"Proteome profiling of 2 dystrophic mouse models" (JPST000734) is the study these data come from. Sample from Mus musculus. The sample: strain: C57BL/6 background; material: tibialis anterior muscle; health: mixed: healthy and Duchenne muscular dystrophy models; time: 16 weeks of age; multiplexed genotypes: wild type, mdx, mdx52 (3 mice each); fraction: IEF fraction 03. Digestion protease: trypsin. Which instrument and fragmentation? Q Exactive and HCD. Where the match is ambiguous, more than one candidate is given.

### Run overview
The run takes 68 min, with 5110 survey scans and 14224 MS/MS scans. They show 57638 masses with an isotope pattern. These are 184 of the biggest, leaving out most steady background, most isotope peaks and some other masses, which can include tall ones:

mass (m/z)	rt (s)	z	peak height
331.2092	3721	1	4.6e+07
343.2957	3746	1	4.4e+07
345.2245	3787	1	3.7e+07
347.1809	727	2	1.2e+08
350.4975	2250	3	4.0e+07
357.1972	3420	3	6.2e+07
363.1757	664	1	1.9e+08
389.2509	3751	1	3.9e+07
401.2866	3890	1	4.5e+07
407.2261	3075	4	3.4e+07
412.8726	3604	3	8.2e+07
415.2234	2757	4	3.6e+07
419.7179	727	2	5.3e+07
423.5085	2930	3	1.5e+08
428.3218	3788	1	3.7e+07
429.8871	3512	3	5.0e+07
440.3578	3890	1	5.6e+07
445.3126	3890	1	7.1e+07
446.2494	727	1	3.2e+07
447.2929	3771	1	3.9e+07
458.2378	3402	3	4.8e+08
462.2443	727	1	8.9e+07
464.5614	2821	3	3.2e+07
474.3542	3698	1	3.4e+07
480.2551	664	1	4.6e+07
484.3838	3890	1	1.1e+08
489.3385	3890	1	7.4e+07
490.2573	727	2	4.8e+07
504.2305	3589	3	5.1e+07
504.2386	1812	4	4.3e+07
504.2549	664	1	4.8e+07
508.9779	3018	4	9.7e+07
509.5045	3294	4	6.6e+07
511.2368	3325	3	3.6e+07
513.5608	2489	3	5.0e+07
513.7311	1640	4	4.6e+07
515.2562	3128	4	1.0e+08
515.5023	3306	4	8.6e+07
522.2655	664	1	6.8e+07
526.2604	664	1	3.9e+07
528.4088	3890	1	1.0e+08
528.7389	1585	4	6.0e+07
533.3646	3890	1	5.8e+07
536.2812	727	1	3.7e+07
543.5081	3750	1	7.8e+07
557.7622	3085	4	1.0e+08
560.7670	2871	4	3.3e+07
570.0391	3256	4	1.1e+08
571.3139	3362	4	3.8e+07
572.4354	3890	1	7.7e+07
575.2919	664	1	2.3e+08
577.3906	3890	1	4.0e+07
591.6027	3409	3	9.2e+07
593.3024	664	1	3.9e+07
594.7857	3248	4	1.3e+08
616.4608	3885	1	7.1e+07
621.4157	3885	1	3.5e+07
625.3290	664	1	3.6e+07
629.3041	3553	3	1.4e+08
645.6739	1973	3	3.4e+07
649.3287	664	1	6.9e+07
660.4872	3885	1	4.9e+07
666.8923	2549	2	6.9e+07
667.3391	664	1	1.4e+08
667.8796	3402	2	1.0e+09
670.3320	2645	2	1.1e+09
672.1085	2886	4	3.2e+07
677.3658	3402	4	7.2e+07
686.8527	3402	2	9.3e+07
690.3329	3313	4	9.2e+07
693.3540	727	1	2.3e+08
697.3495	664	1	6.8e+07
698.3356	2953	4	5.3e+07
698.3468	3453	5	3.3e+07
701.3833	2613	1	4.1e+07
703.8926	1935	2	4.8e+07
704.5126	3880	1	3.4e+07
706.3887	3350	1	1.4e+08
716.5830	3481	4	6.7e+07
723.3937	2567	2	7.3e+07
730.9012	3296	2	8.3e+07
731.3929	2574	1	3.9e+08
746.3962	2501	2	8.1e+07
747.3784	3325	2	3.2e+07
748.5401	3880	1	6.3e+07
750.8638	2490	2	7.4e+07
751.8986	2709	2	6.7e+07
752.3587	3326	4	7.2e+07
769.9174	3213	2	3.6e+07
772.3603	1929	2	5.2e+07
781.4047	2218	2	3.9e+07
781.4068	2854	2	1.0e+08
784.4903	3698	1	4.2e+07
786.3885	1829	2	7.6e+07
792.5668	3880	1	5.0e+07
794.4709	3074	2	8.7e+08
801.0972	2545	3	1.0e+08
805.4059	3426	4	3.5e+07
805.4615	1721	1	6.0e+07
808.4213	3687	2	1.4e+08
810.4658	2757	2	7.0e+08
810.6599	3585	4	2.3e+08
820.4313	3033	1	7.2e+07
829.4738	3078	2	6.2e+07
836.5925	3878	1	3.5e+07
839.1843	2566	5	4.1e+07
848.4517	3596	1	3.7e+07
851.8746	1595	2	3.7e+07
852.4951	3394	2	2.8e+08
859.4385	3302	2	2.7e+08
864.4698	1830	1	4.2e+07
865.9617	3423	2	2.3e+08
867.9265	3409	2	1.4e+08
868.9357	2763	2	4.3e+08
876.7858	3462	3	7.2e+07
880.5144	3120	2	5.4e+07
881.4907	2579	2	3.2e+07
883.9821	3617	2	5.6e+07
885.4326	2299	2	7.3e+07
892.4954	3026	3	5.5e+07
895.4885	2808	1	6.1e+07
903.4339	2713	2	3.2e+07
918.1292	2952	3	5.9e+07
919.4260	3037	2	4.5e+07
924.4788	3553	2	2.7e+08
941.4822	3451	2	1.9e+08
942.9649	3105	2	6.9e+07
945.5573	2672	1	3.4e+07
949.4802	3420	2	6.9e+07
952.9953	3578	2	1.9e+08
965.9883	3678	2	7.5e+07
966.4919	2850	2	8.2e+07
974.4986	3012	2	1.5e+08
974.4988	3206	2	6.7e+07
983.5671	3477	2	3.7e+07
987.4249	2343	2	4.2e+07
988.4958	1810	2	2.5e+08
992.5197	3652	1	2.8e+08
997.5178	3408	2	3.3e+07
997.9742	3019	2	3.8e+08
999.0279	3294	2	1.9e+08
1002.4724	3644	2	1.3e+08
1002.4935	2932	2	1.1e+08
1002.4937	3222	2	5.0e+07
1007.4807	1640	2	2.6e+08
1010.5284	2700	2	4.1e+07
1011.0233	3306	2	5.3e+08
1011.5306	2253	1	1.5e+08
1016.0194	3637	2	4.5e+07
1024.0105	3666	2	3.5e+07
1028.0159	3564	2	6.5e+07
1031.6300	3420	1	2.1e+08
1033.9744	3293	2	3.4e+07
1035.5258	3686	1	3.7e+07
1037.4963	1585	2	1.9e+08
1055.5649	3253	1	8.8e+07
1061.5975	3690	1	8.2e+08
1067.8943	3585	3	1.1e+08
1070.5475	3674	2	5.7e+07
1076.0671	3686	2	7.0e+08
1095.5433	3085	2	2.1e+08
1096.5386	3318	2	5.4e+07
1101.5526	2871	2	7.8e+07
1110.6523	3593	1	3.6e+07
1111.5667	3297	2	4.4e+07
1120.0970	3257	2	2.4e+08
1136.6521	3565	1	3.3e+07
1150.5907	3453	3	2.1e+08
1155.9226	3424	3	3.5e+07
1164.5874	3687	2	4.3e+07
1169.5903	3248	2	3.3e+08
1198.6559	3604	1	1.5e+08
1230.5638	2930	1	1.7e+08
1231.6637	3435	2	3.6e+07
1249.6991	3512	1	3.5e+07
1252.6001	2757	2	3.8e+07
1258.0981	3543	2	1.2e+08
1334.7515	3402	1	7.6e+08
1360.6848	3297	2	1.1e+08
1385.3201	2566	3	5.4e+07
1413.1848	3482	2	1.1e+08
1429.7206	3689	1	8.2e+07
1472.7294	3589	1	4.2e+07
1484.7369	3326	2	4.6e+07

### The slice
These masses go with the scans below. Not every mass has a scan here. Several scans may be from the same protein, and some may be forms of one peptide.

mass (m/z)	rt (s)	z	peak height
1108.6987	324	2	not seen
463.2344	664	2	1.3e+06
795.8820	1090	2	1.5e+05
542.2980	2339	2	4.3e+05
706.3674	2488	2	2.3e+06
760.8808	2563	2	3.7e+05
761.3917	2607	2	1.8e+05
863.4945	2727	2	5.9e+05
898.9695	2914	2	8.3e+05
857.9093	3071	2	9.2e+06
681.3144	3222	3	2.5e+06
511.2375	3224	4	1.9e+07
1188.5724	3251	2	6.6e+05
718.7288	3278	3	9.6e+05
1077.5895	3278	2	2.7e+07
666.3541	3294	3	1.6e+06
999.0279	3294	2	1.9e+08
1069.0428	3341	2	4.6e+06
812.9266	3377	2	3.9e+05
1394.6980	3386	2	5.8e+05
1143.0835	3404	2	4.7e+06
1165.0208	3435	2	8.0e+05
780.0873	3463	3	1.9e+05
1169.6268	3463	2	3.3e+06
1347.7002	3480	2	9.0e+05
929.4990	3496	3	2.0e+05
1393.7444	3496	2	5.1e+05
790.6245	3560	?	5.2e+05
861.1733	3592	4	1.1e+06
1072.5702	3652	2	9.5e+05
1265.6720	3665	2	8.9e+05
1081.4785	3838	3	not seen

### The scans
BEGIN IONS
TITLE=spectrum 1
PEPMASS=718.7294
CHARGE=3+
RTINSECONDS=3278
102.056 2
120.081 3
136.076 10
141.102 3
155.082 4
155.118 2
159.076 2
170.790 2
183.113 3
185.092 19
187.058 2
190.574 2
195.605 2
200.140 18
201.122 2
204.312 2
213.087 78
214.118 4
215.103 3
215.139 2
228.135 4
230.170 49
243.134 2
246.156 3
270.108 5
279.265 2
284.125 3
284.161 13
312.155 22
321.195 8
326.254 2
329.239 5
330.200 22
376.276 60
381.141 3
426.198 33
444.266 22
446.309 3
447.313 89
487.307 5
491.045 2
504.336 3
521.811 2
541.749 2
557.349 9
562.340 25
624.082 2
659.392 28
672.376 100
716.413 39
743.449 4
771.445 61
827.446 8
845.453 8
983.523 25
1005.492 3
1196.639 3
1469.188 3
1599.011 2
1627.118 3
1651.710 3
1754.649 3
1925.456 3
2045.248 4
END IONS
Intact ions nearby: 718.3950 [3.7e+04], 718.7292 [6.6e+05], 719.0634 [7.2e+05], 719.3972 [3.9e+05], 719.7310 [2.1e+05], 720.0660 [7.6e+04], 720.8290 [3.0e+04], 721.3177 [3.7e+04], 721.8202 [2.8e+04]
Shortlist:
- [TMT6plex]-VDIDVPDVNIEGPDAK[TMT6plex] (confidence 99%)
Source protein: AHNAK nucleoprotein (Ahnak, E9Q616)
Fragment matches:
y1+	376.276
y2+	447.313
y3+	562.340
y4+	659.392
y4++	330.200
y5+	716.413
y6+	845.453
b1+	329.239
b2+	444.266
b3+	557.349
b4+	672.376
b5+	771.445
b7+	983.523
b9+	1196.639
y4-H2O++	321.195
y6-H2O+	827.446
a5+	743.449
int(GP)	155.082
int(PD-CO)	185.092
int(NI-CO)	200.140
int(PD)	213.087
int(VN)	214.118
int(DV)	215.103
int(IE-CO)	215.139
int(NI)	228.135
int(IE)	243.134
int(GPD)	270.108
int(EGP)	284.125
int(DVP)	312.155
int(PDVN)	426.198
imm E	102.056
tag ion	230.170

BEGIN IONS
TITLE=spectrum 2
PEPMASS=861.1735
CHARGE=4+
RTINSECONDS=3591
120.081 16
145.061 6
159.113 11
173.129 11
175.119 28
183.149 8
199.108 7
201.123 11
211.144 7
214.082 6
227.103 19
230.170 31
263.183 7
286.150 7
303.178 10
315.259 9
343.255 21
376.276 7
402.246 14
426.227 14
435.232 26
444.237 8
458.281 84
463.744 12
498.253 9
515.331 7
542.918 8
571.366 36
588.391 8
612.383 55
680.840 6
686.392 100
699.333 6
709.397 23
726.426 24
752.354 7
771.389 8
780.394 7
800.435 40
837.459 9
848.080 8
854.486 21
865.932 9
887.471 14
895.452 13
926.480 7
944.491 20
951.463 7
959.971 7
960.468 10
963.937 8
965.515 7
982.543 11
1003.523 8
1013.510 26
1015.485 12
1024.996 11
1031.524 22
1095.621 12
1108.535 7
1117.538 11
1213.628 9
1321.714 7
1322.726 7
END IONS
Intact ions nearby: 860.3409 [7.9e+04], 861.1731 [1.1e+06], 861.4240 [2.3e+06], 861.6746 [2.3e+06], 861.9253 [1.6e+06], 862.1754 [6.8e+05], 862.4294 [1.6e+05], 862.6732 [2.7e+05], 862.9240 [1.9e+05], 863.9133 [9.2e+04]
Shortlist:
- [TMT6plex]-LDLDNSGSLSVEEFM[Oxidation]SLPELQQNPLVQR + a calcium ion in place of two protons (+37.947 Da) (site open) (confidence 80%)
- [TMT6plex]-LDLDNSGSLSVEEFMSLP[Oxidation]ELQQNPLVQR with a calcium ion in place of two protons (+37.947 Da) (unlocalised) (confidence 10%)
Source protein: Calcineurin subunit B type 1 (Ppp3r1, Q63810)
Fragment matches (first sequence):
y1+	175.119
y2+	303.178
y3+	402.246
y4+	515.331
y5+	612.383
y6+	726.426
y7+	854.486
y8+	982.543
y9+	1095.621
y13++	780.394
b1+	343.255
b2+	458.281
b3+	571.366
b4+	686.392
b5+	800.435
b6+	887.471
b7+	944.491
b8+	1031.524
y2-NH3+	286.150
y6-NH3+	709.397
y7-NH3+	837.459
y8-NH3+	965.515
y13-H2O++	771.389
b7-H2O+	926.480
b8-H2O+	1013.510
b10-H2O+	1213.628
a1+	315.259
a8+	1003.523
int(SG)	145.061
int(SL-CO)	173.129
int(LP-CO)	183.149
int(SL)	201.123
int(LP)	211.144
imm F	120.081
tag ion	230.170

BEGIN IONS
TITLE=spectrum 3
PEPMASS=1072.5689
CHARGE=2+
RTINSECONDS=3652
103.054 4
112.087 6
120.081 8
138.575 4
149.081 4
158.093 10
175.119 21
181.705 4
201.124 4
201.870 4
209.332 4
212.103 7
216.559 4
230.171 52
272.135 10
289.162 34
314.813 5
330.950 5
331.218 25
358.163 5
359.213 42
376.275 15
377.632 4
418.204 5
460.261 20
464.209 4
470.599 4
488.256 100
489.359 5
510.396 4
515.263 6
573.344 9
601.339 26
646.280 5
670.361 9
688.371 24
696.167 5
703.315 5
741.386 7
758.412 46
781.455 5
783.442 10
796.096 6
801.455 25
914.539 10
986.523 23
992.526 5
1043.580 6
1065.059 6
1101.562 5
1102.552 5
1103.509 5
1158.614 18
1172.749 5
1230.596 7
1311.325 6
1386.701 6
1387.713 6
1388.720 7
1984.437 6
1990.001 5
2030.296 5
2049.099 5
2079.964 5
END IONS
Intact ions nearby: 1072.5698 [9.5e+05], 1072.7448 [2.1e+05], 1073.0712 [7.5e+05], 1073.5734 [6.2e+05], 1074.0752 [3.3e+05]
Shortlist:
- [TMT6plex]-EEISLLEDLN[Deamidated]QVIENR (confidence 99%)
Source protein: Isoform 2 of Sarcalumenin (Srl, Q7TQ48-1) (or a close relative)
Fragment matches:
y1+	175.119
y2+	289.162
y3+	418.204
y6+	758.412
y8+	986.523
y9+	1101.562
y10+	1230.596
b1+	359.213
b2+	488.256
b3+	601.339
b4+	688.371
b5+	801.455
b6+	914.539
b7+	1043.580
b8+	1158.614
y1-NH3+	158.093
y2-NH3+	272.135
y6-NH3+	741.386
b4-H2O+	670.361
b5-H2O+	783.442
a1+	331.218
a2+	460.261
a3+	573.344
int(IS)	201.124
int(LED)	358.163
imm R-NH3	112.087
tag ion	230.171

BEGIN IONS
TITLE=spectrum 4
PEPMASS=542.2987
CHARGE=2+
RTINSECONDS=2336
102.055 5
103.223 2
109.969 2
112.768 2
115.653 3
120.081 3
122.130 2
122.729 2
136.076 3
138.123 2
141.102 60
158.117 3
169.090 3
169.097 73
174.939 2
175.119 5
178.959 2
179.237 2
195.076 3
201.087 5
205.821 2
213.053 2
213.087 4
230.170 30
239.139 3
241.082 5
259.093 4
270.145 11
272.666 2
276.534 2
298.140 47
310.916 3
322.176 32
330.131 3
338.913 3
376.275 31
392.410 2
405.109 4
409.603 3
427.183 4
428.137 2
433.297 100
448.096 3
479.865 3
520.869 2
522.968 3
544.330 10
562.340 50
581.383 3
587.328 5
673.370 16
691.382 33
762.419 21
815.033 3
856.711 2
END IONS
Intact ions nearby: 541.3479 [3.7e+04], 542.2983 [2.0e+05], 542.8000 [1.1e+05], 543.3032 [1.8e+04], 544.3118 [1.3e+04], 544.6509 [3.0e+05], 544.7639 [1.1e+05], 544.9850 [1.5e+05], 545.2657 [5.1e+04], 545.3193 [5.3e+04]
Shortlist: not identified

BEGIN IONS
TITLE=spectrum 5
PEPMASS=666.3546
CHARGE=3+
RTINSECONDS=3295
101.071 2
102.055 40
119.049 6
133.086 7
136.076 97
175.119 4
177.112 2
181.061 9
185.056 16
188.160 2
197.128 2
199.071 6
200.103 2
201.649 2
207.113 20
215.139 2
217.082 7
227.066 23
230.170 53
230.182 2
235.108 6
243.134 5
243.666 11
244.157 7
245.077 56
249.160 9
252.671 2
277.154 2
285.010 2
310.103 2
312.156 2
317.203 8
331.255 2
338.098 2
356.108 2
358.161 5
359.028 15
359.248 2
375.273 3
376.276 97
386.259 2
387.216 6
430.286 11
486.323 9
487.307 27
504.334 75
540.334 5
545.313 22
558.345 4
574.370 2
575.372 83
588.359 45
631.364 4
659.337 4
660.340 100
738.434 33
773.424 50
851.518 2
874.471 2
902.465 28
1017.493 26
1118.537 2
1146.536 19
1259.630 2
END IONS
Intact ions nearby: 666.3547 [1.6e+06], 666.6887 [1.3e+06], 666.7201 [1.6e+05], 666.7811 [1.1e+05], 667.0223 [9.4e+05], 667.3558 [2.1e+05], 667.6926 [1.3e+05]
Shortlist:
- [TMT6plex]-SIDDLEDELYAQK[TMT6plex] (confidence 99%)
Source protein: Tropomyosin alpha-1 chain (Tpm1, P58771)
Fragment matches:
y1+	376.276
y2+	504.334
y2++	252.671
y3+	575.372
y4+	738.434
y5+	851.518
b1+	317.203
b2+	430.286
b3+	545.313
b4+	660.340
b5+	773.424
b6+	902.465
b7+	1017.493
b8+	1146.536
b9+	1259.630
y1-NH3+	359.248
y2-H2O+	486.323
y2-NH3+	487.307
y2-NH3++	244.157
y3-NH3+	558.345
a6+	874.471
a8+	1118.537
int(AQ)	200.103
int(YA-CO)	207.113
int(LE-CO)	215.139
int(ED-CO)	217.082
int(ED-H2O)	227.066
int(YA)	235.108
int(LE)	243.134
int(ED)	245.077
int(LY-CO)	249.160
int(LY)	277.154
int(DLE)	358.161
imm Q	101.071
imm E	102.055
imm Y	136.076
tag ion	230.170

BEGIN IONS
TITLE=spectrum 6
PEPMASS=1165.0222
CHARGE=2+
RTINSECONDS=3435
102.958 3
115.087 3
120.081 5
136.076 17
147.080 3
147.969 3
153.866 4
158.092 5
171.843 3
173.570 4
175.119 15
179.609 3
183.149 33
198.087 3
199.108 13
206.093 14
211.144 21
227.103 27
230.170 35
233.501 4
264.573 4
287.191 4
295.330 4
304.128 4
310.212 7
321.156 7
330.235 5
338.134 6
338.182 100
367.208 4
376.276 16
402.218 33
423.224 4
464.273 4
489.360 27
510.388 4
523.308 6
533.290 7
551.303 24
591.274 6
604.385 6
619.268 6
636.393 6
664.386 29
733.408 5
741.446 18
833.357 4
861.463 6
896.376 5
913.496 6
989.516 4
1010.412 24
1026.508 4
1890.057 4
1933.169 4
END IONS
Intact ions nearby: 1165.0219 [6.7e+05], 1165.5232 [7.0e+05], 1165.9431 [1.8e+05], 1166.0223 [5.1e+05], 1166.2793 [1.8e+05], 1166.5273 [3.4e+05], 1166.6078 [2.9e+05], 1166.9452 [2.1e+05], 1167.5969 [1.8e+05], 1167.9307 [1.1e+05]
Shortlist:
- [TMT6plex]-GDGC[Carbamidomethyl]FEDISSITM[Oxidation]FADYR (confidence 90%)
Source protein: Queuosine 5'-phosphate N-glycosylase/hydrolase (QNG1, G3X8U3)
Fragment matches:
y1+	175.119
y2+	338.182
b1+	287.191
b2+	402.218
b4+	619.268
b7+	1010.412
y1-NH3+	158.092
y2-NH3+	321.156
a4+	591.274
imm F	120.081
imm Y	136.076
tag ion	230.170

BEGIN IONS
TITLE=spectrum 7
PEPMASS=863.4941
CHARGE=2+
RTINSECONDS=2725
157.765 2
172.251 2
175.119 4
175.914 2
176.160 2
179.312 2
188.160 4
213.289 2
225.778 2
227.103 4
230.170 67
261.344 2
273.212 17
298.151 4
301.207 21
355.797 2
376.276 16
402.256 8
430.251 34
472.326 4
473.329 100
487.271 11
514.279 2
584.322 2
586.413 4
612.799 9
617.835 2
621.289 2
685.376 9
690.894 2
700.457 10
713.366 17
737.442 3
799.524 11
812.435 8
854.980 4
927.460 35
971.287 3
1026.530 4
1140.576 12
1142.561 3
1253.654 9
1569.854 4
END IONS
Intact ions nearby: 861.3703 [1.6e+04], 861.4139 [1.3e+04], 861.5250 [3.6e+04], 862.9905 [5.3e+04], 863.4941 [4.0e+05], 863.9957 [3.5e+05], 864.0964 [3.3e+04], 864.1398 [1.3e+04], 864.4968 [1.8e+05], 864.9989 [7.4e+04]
Shortlist:
- [TMT6plex]-AEGPEVDVNLPK[TMT6plex] (confidence 99%)
Source protein: AHNAK nucleoprotein (Ahnak, E9Q616)
Fragment matches:
y1+	376.276
y2+	473.329
y3+	586.413
y4+	700.457
y5+	799.524
b1+	301.207
b2+	430.251
b3+	487.271
b4+	584.322
b5+	713.366
b6+	812.435
b7+	927.460
b8+	1026.530
b9+	1140.576
b10+	1253.654
a1+	273.212
a2+	402.256
a5+	685.376
precursor-NH3++	854.980
int(PE)	227.103
tag ion	230.170

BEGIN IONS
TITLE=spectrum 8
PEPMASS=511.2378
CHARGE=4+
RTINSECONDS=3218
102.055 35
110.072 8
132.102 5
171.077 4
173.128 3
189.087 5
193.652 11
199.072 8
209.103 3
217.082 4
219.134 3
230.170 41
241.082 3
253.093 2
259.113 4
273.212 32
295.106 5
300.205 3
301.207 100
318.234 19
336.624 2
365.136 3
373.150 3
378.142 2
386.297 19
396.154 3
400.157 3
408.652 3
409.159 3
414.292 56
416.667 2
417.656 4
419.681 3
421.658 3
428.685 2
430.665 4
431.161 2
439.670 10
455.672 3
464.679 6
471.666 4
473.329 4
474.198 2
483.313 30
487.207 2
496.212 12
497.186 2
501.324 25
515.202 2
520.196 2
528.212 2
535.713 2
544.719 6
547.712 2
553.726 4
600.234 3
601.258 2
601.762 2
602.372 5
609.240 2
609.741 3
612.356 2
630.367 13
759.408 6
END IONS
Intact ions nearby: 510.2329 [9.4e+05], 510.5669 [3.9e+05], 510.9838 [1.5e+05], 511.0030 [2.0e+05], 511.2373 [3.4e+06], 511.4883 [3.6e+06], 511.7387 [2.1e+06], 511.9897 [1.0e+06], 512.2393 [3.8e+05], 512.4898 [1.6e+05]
Shortlist:
- [TMT6plex]-AISEELDHALNDM[Oxidation]TSI with a calcium ion in place of two protons (+37.947 Da); the site is not settled (confidence 85%)
Source protein: Tropomyosin alpha-1 chain (Tpm1, P58771)
Fragment matches:
y1+	132.102
y2+	219.134
y9++	528.212
b1+	301.207
b2+	414.292
b3+	501.324
b4+	630.367
b5+	759.408
y9-CH4SO++	496.212
b3-H2O+	483.313
b4-H2O+	612.356
a1+	273.212
a2+	386.297
a3+	473.329
a4+	602.372
int(TS-H2O)	171.077
int(TS)	189.087
int(SE-H2O)	199.072
int(HA)	209.103
int(SE)	217.082
int(DH)	253.093
int(EELD)	487.207
imm E	102.055
imm H	110.072
tag ion	230.170

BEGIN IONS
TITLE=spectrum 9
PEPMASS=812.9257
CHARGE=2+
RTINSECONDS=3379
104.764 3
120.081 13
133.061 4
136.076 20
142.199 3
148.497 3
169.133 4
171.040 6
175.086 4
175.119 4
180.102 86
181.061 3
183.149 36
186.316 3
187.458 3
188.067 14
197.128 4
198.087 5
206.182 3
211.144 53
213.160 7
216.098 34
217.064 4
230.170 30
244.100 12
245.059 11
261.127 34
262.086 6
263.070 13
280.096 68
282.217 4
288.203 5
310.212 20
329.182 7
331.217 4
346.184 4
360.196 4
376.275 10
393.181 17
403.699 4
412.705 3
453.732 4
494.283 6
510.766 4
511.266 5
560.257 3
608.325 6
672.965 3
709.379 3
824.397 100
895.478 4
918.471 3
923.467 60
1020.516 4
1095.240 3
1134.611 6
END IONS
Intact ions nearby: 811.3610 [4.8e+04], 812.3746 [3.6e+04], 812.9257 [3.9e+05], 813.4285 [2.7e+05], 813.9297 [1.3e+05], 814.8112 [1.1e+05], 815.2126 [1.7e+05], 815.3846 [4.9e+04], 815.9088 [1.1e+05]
Shortlist:
- [TMT6plex]-TYNTDVPLVLM[Oxidation]N (confidence 99%)
Source protein: UTP--glucose-1-phosphate uridylyltransferase (Ugp2, Q91ZJ5)
Fragment matches:
y1+	133.061
y2+	280.096
y3+	393.181
b1+	331.217
b2+	494.283
b3+	608.325
b4+	709.379
b5+	824.397
b6+	923.467
b7+	1020.516
y2-CH4SO+	216.098
y2-H2O+	262.086
y2-NH3+	263.070
y3-CH4SO+	329.182
a6+	895.478
int(VPL)	310.212
int(VLM[Oxidation])	360.196
imm Y	136.076
tag ion	230.170

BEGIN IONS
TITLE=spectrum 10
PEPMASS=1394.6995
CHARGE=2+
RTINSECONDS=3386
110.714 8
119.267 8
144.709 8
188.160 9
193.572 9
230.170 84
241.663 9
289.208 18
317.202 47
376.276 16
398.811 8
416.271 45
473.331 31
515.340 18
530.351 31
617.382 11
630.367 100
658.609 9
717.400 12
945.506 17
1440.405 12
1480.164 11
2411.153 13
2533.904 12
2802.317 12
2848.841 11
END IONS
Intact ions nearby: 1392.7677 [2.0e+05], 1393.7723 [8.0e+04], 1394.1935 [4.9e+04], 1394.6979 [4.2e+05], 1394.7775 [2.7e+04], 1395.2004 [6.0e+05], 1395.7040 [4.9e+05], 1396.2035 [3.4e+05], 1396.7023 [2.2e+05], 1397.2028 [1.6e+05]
Shortlist:
- [TMT6plex]-SVVDSLDIESM[Oxidation]TIEDEYSGPK[TMT6plex] (confidence 99%)
Source protein: Serine/threonine-protein phosphatase 5 (Ppp5c, Q60676)
Fragment matches:
y1+	376.276
y2+	473.331
y3+	530.351
y4+	617.382
b1+	317.202
b2+	416.271
b3+	515.340
b4+	630.367
b5+	717.400
b7+	945.506
a1+	289.208
tag ion	230.170

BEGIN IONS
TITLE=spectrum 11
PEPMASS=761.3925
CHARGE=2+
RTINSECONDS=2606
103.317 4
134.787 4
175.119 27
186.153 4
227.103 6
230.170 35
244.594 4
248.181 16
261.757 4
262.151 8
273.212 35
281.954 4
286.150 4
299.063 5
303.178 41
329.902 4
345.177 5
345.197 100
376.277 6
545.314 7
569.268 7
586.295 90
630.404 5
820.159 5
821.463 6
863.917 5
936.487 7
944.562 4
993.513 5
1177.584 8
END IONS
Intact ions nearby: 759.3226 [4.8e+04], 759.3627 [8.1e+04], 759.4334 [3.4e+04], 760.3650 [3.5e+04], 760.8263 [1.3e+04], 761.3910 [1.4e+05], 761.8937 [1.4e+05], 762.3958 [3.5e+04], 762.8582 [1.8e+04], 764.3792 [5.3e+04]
Shortlist:
- [TMT6plex]-N[Deamidated]LSIYDGPEQR (confidence 99%)
Source protein: Electron transfer flavoprotein-ubiquinone oxidoreductase, mitochondrial (Etfdh, Q921G7)
Fragment matches:
y1+	175.119
y2+	303.178
y5+	586.295
y10+	1177.584
b1+	345.197
b3+	545.314
b5+	821.463
b6+	936.487
b7+	993.513
y2-NH3+	286.150
y5-NH3+	569.268
int(PE)	227.103
tag ion	230.170

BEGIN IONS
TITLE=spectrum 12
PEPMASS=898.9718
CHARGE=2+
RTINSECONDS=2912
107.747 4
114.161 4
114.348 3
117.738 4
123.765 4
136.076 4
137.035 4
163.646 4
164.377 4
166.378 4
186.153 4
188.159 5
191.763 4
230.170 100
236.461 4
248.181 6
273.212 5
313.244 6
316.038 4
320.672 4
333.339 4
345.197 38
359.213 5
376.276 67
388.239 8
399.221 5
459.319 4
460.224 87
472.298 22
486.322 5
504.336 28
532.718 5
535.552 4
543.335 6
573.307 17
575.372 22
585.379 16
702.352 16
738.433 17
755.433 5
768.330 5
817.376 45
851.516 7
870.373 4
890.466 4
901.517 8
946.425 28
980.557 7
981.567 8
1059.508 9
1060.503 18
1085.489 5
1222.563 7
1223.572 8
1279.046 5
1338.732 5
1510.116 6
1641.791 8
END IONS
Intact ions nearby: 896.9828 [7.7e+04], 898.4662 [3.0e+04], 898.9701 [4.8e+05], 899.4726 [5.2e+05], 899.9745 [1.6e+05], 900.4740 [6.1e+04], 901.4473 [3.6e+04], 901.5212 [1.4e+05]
Against scan 5, the neutral mass is about 200.11 Da lighter. The peaks in common include scan 5's y1+, y2+, y3+, y4+ and y5+. Moved by the same mass: that scan's b3+ to 345.197 (b1+ here), b4+ to 460.224 (b2+ here), b5+ to 573.307 (b3+ here), b6+ to 702.352 (b4+ here), b7+ to 817.376 (b5+ here).
Shortlist:
- [TMT6plex]-DDLEDELYAQK[TMT6plex] (confidence 99%)
Source protein: Tropomyosin alpha-1 chain (Tpm1, P58771) (or a close relative)
Fragment matches:
y1+	376.276
y2+	504.336
y3+	575.372
y4+	738.433
y5+	851.516
y6+	980.557
b1+	345.197
b2+	460.224
b3+	573.307
b4+	702.352
b5+	817.376
b6+	946.425
b7+	1059.508
b8+	1222.563
y2-H2O+	486.322
precursor-NH3++	890.466
imm Y	136.076
tag ion	230.170
y6+ M+1	981.567
b8+ M+1	1223.572

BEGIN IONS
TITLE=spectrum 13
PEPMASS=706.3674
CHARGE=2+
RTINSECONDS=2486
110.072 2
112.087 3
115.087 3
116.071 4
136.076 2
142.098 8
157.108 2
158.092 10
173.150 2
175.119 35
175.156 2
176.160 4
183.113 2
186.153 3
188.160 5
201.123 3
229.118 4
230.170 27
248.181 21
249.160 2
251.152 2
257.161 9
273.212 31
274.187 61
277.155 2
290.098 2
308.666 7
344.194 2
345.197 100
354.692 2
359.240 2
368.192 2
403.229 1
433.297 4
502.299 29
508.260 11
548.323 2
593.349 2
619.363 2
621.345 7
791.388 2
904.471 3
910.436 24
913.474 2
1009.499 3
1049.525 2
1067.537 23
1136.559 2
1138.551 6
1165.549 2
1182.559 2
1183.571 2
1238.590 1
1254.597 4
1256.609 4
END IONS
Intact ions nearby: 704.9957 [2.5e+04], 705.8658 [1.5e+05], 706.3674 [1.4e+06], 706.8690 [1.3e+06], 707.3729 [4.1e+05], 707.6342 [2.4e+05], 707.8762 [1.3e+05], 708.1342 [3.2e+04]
Shortlist:
- [TMT6plex]-N[Deamidated]YLSSDVEVR (confidence 99%)
Source protein: Glycerol-3-phosphate dehydrogenase, mitochondrial (Gpd2, Q64521)
Fragment matches:
y1+	175.119
y2+	274.187
y3+	403.229
y4+	502.299
y7+	791.388
y8+	904.471
y9+	1067.537
b1+	345.197
b2+	508.260
b3+	621.345
b6+	910.436
b7+	1009.499
b8+	1138.551
y1-H2O+	157.108
y1-NH3+	158.092
y2-NH3+	257.161
y9-H2O+	1049.525
a3+	593.349
int(LS-H2O)	183.113
int(LS)	201.123
int(VE)	229.118
int(YL-CO)	249.160
int(YL)	277.155
int(SSD)	290.098
imm R-NH3	112.087
imm Y	136.076
tag ion	230.170

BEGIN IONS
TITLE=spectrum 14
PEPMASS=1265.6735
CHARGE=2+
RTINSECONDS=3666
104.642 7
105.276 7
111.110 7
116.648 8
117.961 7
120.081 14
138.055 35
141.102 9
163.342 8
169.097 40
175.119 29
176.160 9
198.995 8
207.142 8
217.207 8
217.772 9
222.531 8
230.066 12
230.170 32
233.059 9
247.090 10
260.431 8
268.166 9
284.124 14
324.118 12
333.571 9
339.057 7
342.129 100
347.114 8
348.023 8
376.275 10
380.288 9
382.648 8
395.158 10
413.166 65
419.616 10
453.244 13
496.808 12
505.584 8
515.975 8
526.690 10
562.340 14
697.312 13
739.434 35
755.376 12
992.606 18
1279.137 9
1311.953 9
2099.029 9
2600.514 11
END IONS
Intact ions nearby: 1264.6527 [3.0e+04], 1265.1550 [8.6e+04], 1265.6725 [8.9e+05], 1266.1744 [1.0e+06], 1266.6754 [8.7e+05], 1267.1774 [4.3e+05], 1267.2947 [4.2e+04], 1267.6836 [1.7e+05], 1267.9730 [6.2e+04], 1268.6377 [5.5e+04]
Shortlist:
- [Acetyl]-SDPAVNAQLDGIISDFEALK[TMT6plex]R (confidence 90%)
Source protein: Isoform 3 of Septin-9 (Septin9, Q80UG5-3)
Fragment matches:
y1+	175.119
y6+	992.606
y11++	739.434
b3+	342.129
b4+	413.166
b7+	697.312
b3-H2O+	324.118
b4-H2O+	395.158
int(PAV)	268.166
int(DPA)	284.124
int(PAVNA)	453.244
imm F	120.081
tag ion	230.170

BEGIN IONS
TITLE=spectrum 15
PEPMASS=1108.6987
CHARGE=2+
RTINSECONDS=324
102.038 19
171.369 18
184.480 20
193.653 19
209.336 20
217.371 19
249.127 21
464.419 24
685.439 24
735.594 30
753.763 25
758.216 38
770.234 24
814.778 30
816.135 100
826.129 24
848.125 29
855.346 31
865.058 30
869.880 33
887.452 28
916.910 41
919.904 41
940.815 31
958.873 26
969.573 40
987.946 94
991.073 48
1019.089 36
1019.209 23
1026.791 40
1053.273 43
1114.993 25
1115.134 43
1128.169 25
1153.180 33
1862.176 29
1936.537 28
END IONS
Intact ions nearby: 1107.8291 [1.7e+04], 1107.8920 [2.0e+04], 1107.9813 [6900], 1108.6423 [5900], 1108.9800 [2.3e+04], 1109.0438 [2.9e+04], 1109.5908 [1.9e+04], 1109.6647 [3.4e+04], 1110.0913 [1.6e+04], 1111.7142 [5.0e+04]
Shortlist: unassigned

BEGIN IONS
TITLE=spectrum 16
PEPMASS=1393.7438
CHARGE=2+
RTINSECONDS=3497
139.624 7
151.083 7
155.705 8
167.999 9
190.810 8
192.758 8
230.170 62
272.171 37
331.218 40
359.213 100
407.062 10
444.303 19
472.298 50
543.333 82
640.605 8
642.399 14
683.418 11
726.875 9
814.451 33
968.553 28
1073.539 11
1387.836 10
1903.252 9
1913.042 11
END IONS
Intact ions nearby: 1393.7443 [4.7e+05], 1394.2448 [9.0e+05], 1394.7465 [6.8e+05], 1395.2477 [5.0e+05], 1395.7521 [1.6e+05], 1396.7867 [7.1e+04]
Shortlist:
- [TMT6plex]-EIAVGDSEGQIVIYDVGEQIAVPR (confidence 90%)
Source protein: Cytoplasmic dynein 1 intermediate chain 2 (Dync1i2, O88487)
Fragment matches:
y2+	272.171
y6+	683.418
y9+	968.553
b1+	359.213
b2+	472.298
b3+	543.333
b4+	642.399
b6+	814.451
a1+	331.218
a2+	444.303
tag ion	230.170

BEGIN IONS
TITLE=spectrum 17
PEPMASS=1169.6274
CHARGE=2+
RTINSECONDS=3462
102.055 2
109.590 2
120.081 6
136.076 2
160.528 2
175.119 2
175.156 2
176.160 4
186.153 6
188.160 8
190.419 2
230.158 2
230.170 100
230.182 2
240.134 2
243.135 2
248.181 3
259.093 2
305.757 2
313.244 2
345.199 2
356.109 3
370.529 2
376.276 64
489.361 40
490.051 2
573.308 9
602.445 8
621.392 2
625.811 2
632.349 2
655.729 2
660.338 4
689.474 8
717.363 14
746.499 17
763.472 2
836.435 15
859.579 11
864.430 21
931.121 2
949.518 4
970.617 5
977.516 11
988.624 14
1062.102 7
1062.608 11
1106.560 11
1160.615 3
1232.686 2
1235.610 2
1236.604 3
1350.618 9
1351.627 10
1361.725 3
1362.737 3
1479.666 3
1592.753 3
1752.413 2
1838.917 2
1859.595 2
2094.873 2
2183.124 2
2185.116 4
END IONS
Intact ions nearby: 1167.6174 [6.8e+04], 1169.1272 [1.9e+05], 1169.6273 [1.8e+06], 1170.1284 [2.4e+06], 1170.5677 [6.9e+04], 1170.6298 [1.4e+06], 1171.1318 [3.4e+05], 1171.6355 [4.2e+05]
Shortlist:
- [TMT6plex]-DK[Succinyl]SGFIEEDELGSILK[TMT6plex] (confidence 90%)
Source protein: Parvalbumin alpha (Pvalb, P32848)
Fragment matches:
y1+	376.276
y2+	489.361
y3+	602.445
y4+	689.474
y5+	746.499
y6+	859.579
y7+	988.624
y9+	1232.686
y10+	1361.725
b1+	345.199
b2+	573.308
b3+	660.338
b4+	717.363
b5+	864.430
b6+	977.516
b7+	1106.560
b8+	1235.610
b9+	1350.618
b10+	1479.666
b11+	1592.753
y7-H2O+	970.617
a3+	632.349
a5+	836.435
a6+	949.518
precursor-H2O++	1160.615
int(IE)	243.135
int(EE)	259.093
imm E	102.055
imm F	120.081
tag ion	230.170
b8+ M+1	1236.604
b9+ M+1	1351.627
y10+ M+1	1362.737

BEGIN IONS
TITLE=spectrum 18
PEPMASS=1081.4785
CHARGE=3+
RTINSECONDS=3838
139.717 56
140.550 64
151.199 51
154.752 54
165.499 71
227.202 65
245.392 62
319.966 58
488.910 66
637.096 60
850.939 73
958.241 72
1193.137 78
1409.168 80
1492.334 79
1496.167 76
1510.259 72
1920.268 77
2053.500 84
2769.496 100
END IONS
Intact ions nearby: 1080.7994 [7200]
Shortlist: unknown

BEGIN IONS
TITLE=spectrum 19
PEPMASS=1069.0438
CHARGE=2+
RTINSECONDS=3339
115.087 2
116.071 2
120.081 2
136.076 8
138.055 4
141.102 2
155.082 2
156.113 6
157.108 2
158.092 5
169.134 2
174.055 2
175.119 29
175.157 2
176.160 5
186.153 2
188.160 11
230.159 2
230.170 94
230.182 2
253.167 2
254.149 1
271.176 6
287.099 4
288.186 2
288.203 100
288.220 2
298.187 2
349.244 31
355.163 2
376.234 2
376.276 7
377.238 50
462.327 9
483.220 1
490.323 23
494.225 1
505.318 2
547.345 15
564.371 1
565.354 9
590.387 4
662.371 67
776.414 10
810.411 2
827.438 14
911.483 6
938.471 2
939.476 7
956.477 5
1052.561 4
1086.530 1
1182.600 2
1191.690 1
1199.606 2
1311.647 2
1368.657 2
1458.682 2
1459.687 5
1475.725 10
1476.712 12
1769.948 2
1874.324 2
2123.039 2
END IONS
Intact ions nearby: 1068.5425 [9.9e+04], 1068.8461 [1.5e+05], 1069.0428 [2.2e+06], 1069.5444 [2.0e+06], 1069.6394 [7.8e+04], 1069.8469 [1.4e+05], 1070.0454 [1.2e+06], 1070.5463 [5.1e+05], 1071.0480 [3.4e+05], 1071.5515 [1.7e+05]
Shortlist:
- [TMT6plex]-FLGN[Deamidated]NYLEEGPVGNDIR (confidence 99%)
Source protein: AMP deaminase 1 (Ampd1, Q3V1D3)
Fragment matches:
y1+	175.119
y2+	288.203
y8+	827.438
y9+	956.477
y13+	1475.725
b1+	377.238
b2+	490.323
b3+	547.345
b4+	662.371
b5+	776.414
b6+	939.476
b7+	1052.561
y1-H2O+	157.108
y1-NH3+	158.092
y2-NH3+	271.176
y8-NH3+	810.411
y9-H2O+	938.471
y13-NH3+	1458.682
a1+	349.244
a2+	462.327
a6+	911.483
int(GP)	155.082
int(GPV)	254.149
int(GN[Deamidated]N)	287.099
int(PVGND)	483.220
imm F	120.081
imm Y	136.076
tag ion	230.170

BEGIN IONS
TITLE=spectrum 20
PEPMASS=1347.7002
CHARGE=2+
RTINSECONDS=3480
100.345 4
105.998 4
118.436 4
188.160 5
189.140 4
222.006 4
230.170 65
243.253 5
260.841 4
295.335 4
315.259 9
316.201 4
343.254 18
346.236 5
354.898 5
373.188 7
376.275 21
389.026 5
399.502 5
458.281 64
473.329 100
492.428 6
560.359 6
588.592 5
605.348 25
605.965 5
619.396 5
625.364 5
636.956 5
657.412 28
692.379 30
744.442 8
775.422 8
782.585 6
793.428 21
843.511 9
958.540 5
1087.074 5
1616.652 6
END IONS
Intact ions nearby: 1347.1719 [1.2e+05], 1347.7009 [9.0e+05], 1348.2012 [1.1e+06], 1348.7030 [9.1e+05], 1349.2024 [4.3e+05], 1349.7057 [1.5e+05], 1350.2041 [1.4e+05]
Shortlist:
- [TMT6plex]-IDFSTPFQVEEVDDVSPSPK[TMT6plex] (confidence 99%)
Source protein: Synemin (Synm, Q70IV5)
Fragment matches:
y1+	376.275
y2+	473.329
y3+	560.359
y4+	657.412
y5+	744.442
y6+	843.511
y7+	958.540
b1+	343.254
b2+	458.281
b3+	605.348
b4+	692.379
b5+	793.428
b5-H2O+	775.422
a1+	315.259
int(PFQ)	373.188
tag ion	230.170

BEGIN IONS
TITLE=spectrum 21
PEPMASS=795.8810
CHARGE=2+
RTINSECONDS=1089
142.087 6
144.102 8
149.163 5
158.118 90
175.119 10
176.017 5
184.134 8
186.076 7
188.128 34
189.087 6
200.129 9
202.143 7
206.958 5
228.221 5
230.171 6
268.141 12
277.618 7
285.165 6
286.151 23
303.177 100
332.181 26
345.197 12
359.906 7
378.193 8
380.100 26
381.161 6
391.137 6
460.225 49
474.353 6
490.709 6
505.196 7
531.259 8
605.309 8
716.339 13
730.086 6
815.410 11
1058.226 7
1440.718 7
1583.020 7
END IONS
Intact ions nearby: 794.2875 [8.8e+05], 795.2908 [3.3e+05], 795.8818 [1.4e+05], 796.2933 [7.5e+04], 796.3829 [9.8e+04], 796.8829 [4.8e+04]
Shortlist:
- [TMT6plex]-DDAGQVSPSSDQR (confidence 99%)
Source protein: Synemin (Synm, Q70IV5)
Fragment matches:
y1+	175.119
y2+	303.177
b1+	345.197
b2+	460.225
b3+	531.259
b5+	716.339
b6+	815.410
y2-H2O+	285.165
y2-NH3+	286.151
tag ion	230.171

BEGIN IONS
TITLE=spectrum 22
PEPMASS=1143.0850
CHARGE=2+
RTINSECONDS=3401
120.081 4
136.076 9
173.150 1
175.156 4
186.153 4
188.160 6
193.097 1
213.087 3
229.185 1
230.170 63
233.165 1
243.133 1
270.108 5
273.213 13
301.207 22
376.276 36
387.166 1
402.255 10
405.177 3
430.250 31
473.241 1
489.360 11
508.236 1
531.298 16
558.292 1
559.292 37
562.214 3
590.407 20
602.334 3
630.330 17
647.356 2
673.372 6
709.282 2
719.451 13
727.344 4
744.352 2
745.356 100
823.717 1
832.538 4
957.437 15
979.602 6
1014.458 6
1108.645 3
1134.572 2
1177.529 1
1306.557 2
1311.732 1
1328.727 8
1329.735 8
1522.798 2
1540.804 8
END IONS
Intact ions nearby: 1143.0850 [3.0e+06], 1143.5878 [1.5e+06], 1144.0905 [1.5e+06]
Shortlist:
- [TMT6plex]-AEEADPDGYEFLETLK[TMT6plex] (confidence 99%)
Source protein: Calsequestrin-1 (Casq1, O09165)
Fragment matches:
y1+	376.276
y2+	489.360
y3+	590.407
y4+	719.451
y5+	832.538
y6+	979.602
y7+	1108.645
y9+	1328.727
y11+	1540.804
b1+	301.207
b2+	430.250
b3+	559.292
b4+	630.330
b5+	745.356
b7+	957.437
b8+	1014.458
b9+	1177.529
b10+	1306.557
y11-H2O+	1522.798
b5-H2O+	727.344
a1+	273.213
a2+	402.255
a3+	531.298
a4+	602.334
precursor-NH3++	1134.572
int(DP)	213.087
int(LE)	243.133
int(PDG)	270.108
int(PDGYE)	562.214
int(PDGYEF)	709.282
imm F	120.081
imm Y	136.076
tag ion	230.170
y9+ M+1	1329.735

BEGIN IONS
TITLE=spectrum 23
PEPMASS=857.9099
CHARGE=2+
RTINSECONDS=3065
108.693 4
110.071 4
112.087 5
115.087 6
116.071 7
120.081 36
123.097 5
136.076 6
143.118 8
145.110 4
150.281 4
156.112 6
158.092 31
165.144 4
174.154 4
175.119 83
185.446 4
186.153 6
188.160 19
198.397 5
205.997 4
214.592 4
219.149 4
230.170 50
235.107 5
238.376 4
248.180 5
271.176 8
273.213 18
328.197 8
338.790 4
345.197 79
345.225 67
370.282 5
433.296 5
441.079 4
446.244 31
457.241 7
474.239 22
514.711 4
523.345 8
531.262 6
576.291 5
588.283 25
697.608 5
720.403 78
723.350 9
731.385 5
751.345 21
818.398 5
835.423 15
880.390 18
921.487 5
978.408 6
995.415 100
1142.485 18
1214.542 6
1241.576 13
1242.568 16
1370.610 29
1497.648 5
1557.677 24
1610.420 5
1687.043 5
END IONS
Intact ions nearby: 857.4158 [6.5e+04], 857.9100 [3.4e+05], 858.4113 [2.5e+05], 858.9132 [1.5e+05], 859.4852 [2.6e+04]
Shortlist:
- [TMT6plex]-DQ[Deamidated]GGYEDFVEGLR (confidence 99%)
Source protein: Myosin light chain 1/3, skeletal muscle isoform (Myl1, P05977)
Fragment matches:
y1+	175.119
y3+	345.225
y6+	720.403
y7+	835.423
b1+	345.197
b2+	474.239
b3+	531.262
b4+	588.283
b5+	751.345
b6+	880.390
b7+	995.415
b8+	1142.485
y1-NH3+	158.092
y2-NH3+	271.176
y3-NH3+	328.197
y4-NH3+	457.241
y7-NH3+	818.398
a2+	446.244
a5+	723.350
imm R-NH3	112.087
imm F	120.081
imm Y	136.076
tag ion	230.170

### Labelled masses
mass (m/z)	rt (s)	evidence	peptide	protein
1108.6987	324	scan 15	unknown	-
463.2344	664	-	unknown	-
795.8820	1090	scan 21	[TMT6plex]-DDAGQVSPSSDQR	Synm
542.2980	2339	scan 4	unknown	-
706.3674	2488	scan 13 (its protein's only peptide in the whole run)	[TMT6plex]-N[Deamidated]YLSSDVEVR	Gpd2 (rests on one peptide)
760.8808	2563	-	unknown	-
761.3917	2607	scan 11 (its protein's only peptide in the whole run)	[TMT6plex]-N[Deamidated]LSIYDGPEQR	Etfdh (rests on one peptide)
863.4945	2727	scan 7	[TMT6plex]-AEGPEVDVNLPK[TMT6plex]	Ahnak
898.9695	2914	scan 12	[TMT6plex]-DDLEDELYAQK[TMT6plex]	Tpm1 (or a close relative)
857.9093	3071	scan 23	[TMT6plex]-DQ[Deamidated]GGYEDFVEGLR	Myl1
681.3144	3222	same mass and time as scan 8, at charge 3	[TMT6plex]-AISEELDHALNDM[Oxidation]TSI and a calcium ion in place of two protons (+37.947 Da), position not fixed by the fragments	Tpm1
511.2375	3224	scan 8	[TMT6plex]-AISEELDHALNDM[Oxidation]TSI with a calcium ion in place of two protons (+37.947 Da); the site is not settled	Tpm1
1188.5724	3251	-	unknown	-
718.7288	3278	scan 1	[TMT6plex]-VDIDVPDVNIEGPDAK[TMT6plex]	Ahnak
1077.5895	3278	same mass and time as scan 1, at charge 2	[TMT6plex]-VDIDVPDVNIEGPDAK[TMT6plex]	Ahnak
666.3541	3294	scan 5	[TMT6plex]-SIDDLEDELYAQK[TMT6plex]	Tpm1
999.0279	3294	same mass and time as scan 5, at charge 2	[TMT6plex]-SIDDLEDELYAQK[TMT6plex]	Tpm1
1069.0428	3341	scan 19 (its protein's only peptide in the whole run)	[TMT6plex]-FLGN[Deamidated]NYLEEGPVGNDIR	Ampd1 (rests on one peptide)
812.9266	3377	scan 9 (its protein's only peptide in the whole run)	[TMT6plex]-TYNTDVPLVLM[Oxidation]N	Ugp2 (rests on one peptide)
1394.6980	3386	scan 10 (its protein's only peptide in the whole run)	[TMT6plex]-SVVDSLDIESM[Oxidation]TIEDEYSGPK[TMT6plex]	Ppp5c (rests on one peptide)
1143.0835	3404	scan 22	[TMT6plex]-AEEADPDGYEFLETLK[TMT6plex]	Casq1
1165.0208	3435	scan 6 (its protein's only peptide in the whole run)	[TMT6plex]-GDGC[Carbamidomethyl]FEDISSITM[Oxidation]FADYR	QNG1 (rests on one peptide)
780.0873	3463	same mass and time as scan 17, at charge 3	[TMT6plex]-DK[Succinyl]SGFIEEDELGSILK[TMT6plex]	Pvalb
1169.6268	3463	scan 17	[TMT6plex]-DK[Succinyl]SGFIEEDELGSILK[TMT6plex]	Pvalb
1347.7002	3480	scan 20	[TMT6plex]-IDFSTPFQVEEVDDVSPSPK[TMT6plex]	Synm
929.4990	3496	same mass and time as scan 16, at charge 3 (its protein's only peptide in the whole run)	[TMT6plex]-EIAVGDSEGQIVIYDVGEQIAVPR	Dync1i2 (rests on one peptide)
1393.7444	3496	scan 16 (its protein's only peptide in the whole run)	[TMT6plex]-EIAVGDSEGQIVIYDVGEQIAVPR	Dync1i2 (rests on one peptide)
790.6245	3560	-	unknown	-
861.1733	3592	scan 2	[TMT6plex]-LDLDNSGSLSVEEFM[Oxidation]SLPELQQNPLVQR with a calcium ion in place of two protons (+37.947 Da) (unlocalised) (site uncertain)	Ppp3r1
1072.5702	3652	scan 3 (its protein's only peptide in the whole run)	[TMT6plex]-EEISLLEDLN[Deamidated]QVIENR	Srl (or a close relative) (rests on one peptide)
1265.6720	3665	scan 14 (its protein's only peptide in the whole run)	[Acetyl]-SDPAVNAQLDGIISDFEALK[TMT6plex]R	Septin9 (rests on one peptide)
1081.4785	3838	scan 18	unknown	-

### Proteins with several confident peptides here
- Scans 1 and 7: 2 peptides of AHNAK nucleoprotein (Ahnak, E9Q616). These scans cover residues 763-774 and 1287-1302 of its 5656 residues.
- Scans 5, 8 and 12: 3 peptides of Tropomyosin alpha-1 chain (Tpm1, P58771). These scans cover residues 252-264 and 269-284 of its 284 residues. 1 of the peptides could also come from a close relative.
- Scans 20 and 21: 2 peptides of Synemin (Synm, Q70IV5). These scans cover residues 763-782 and 1081-1093 of its 1561 residues.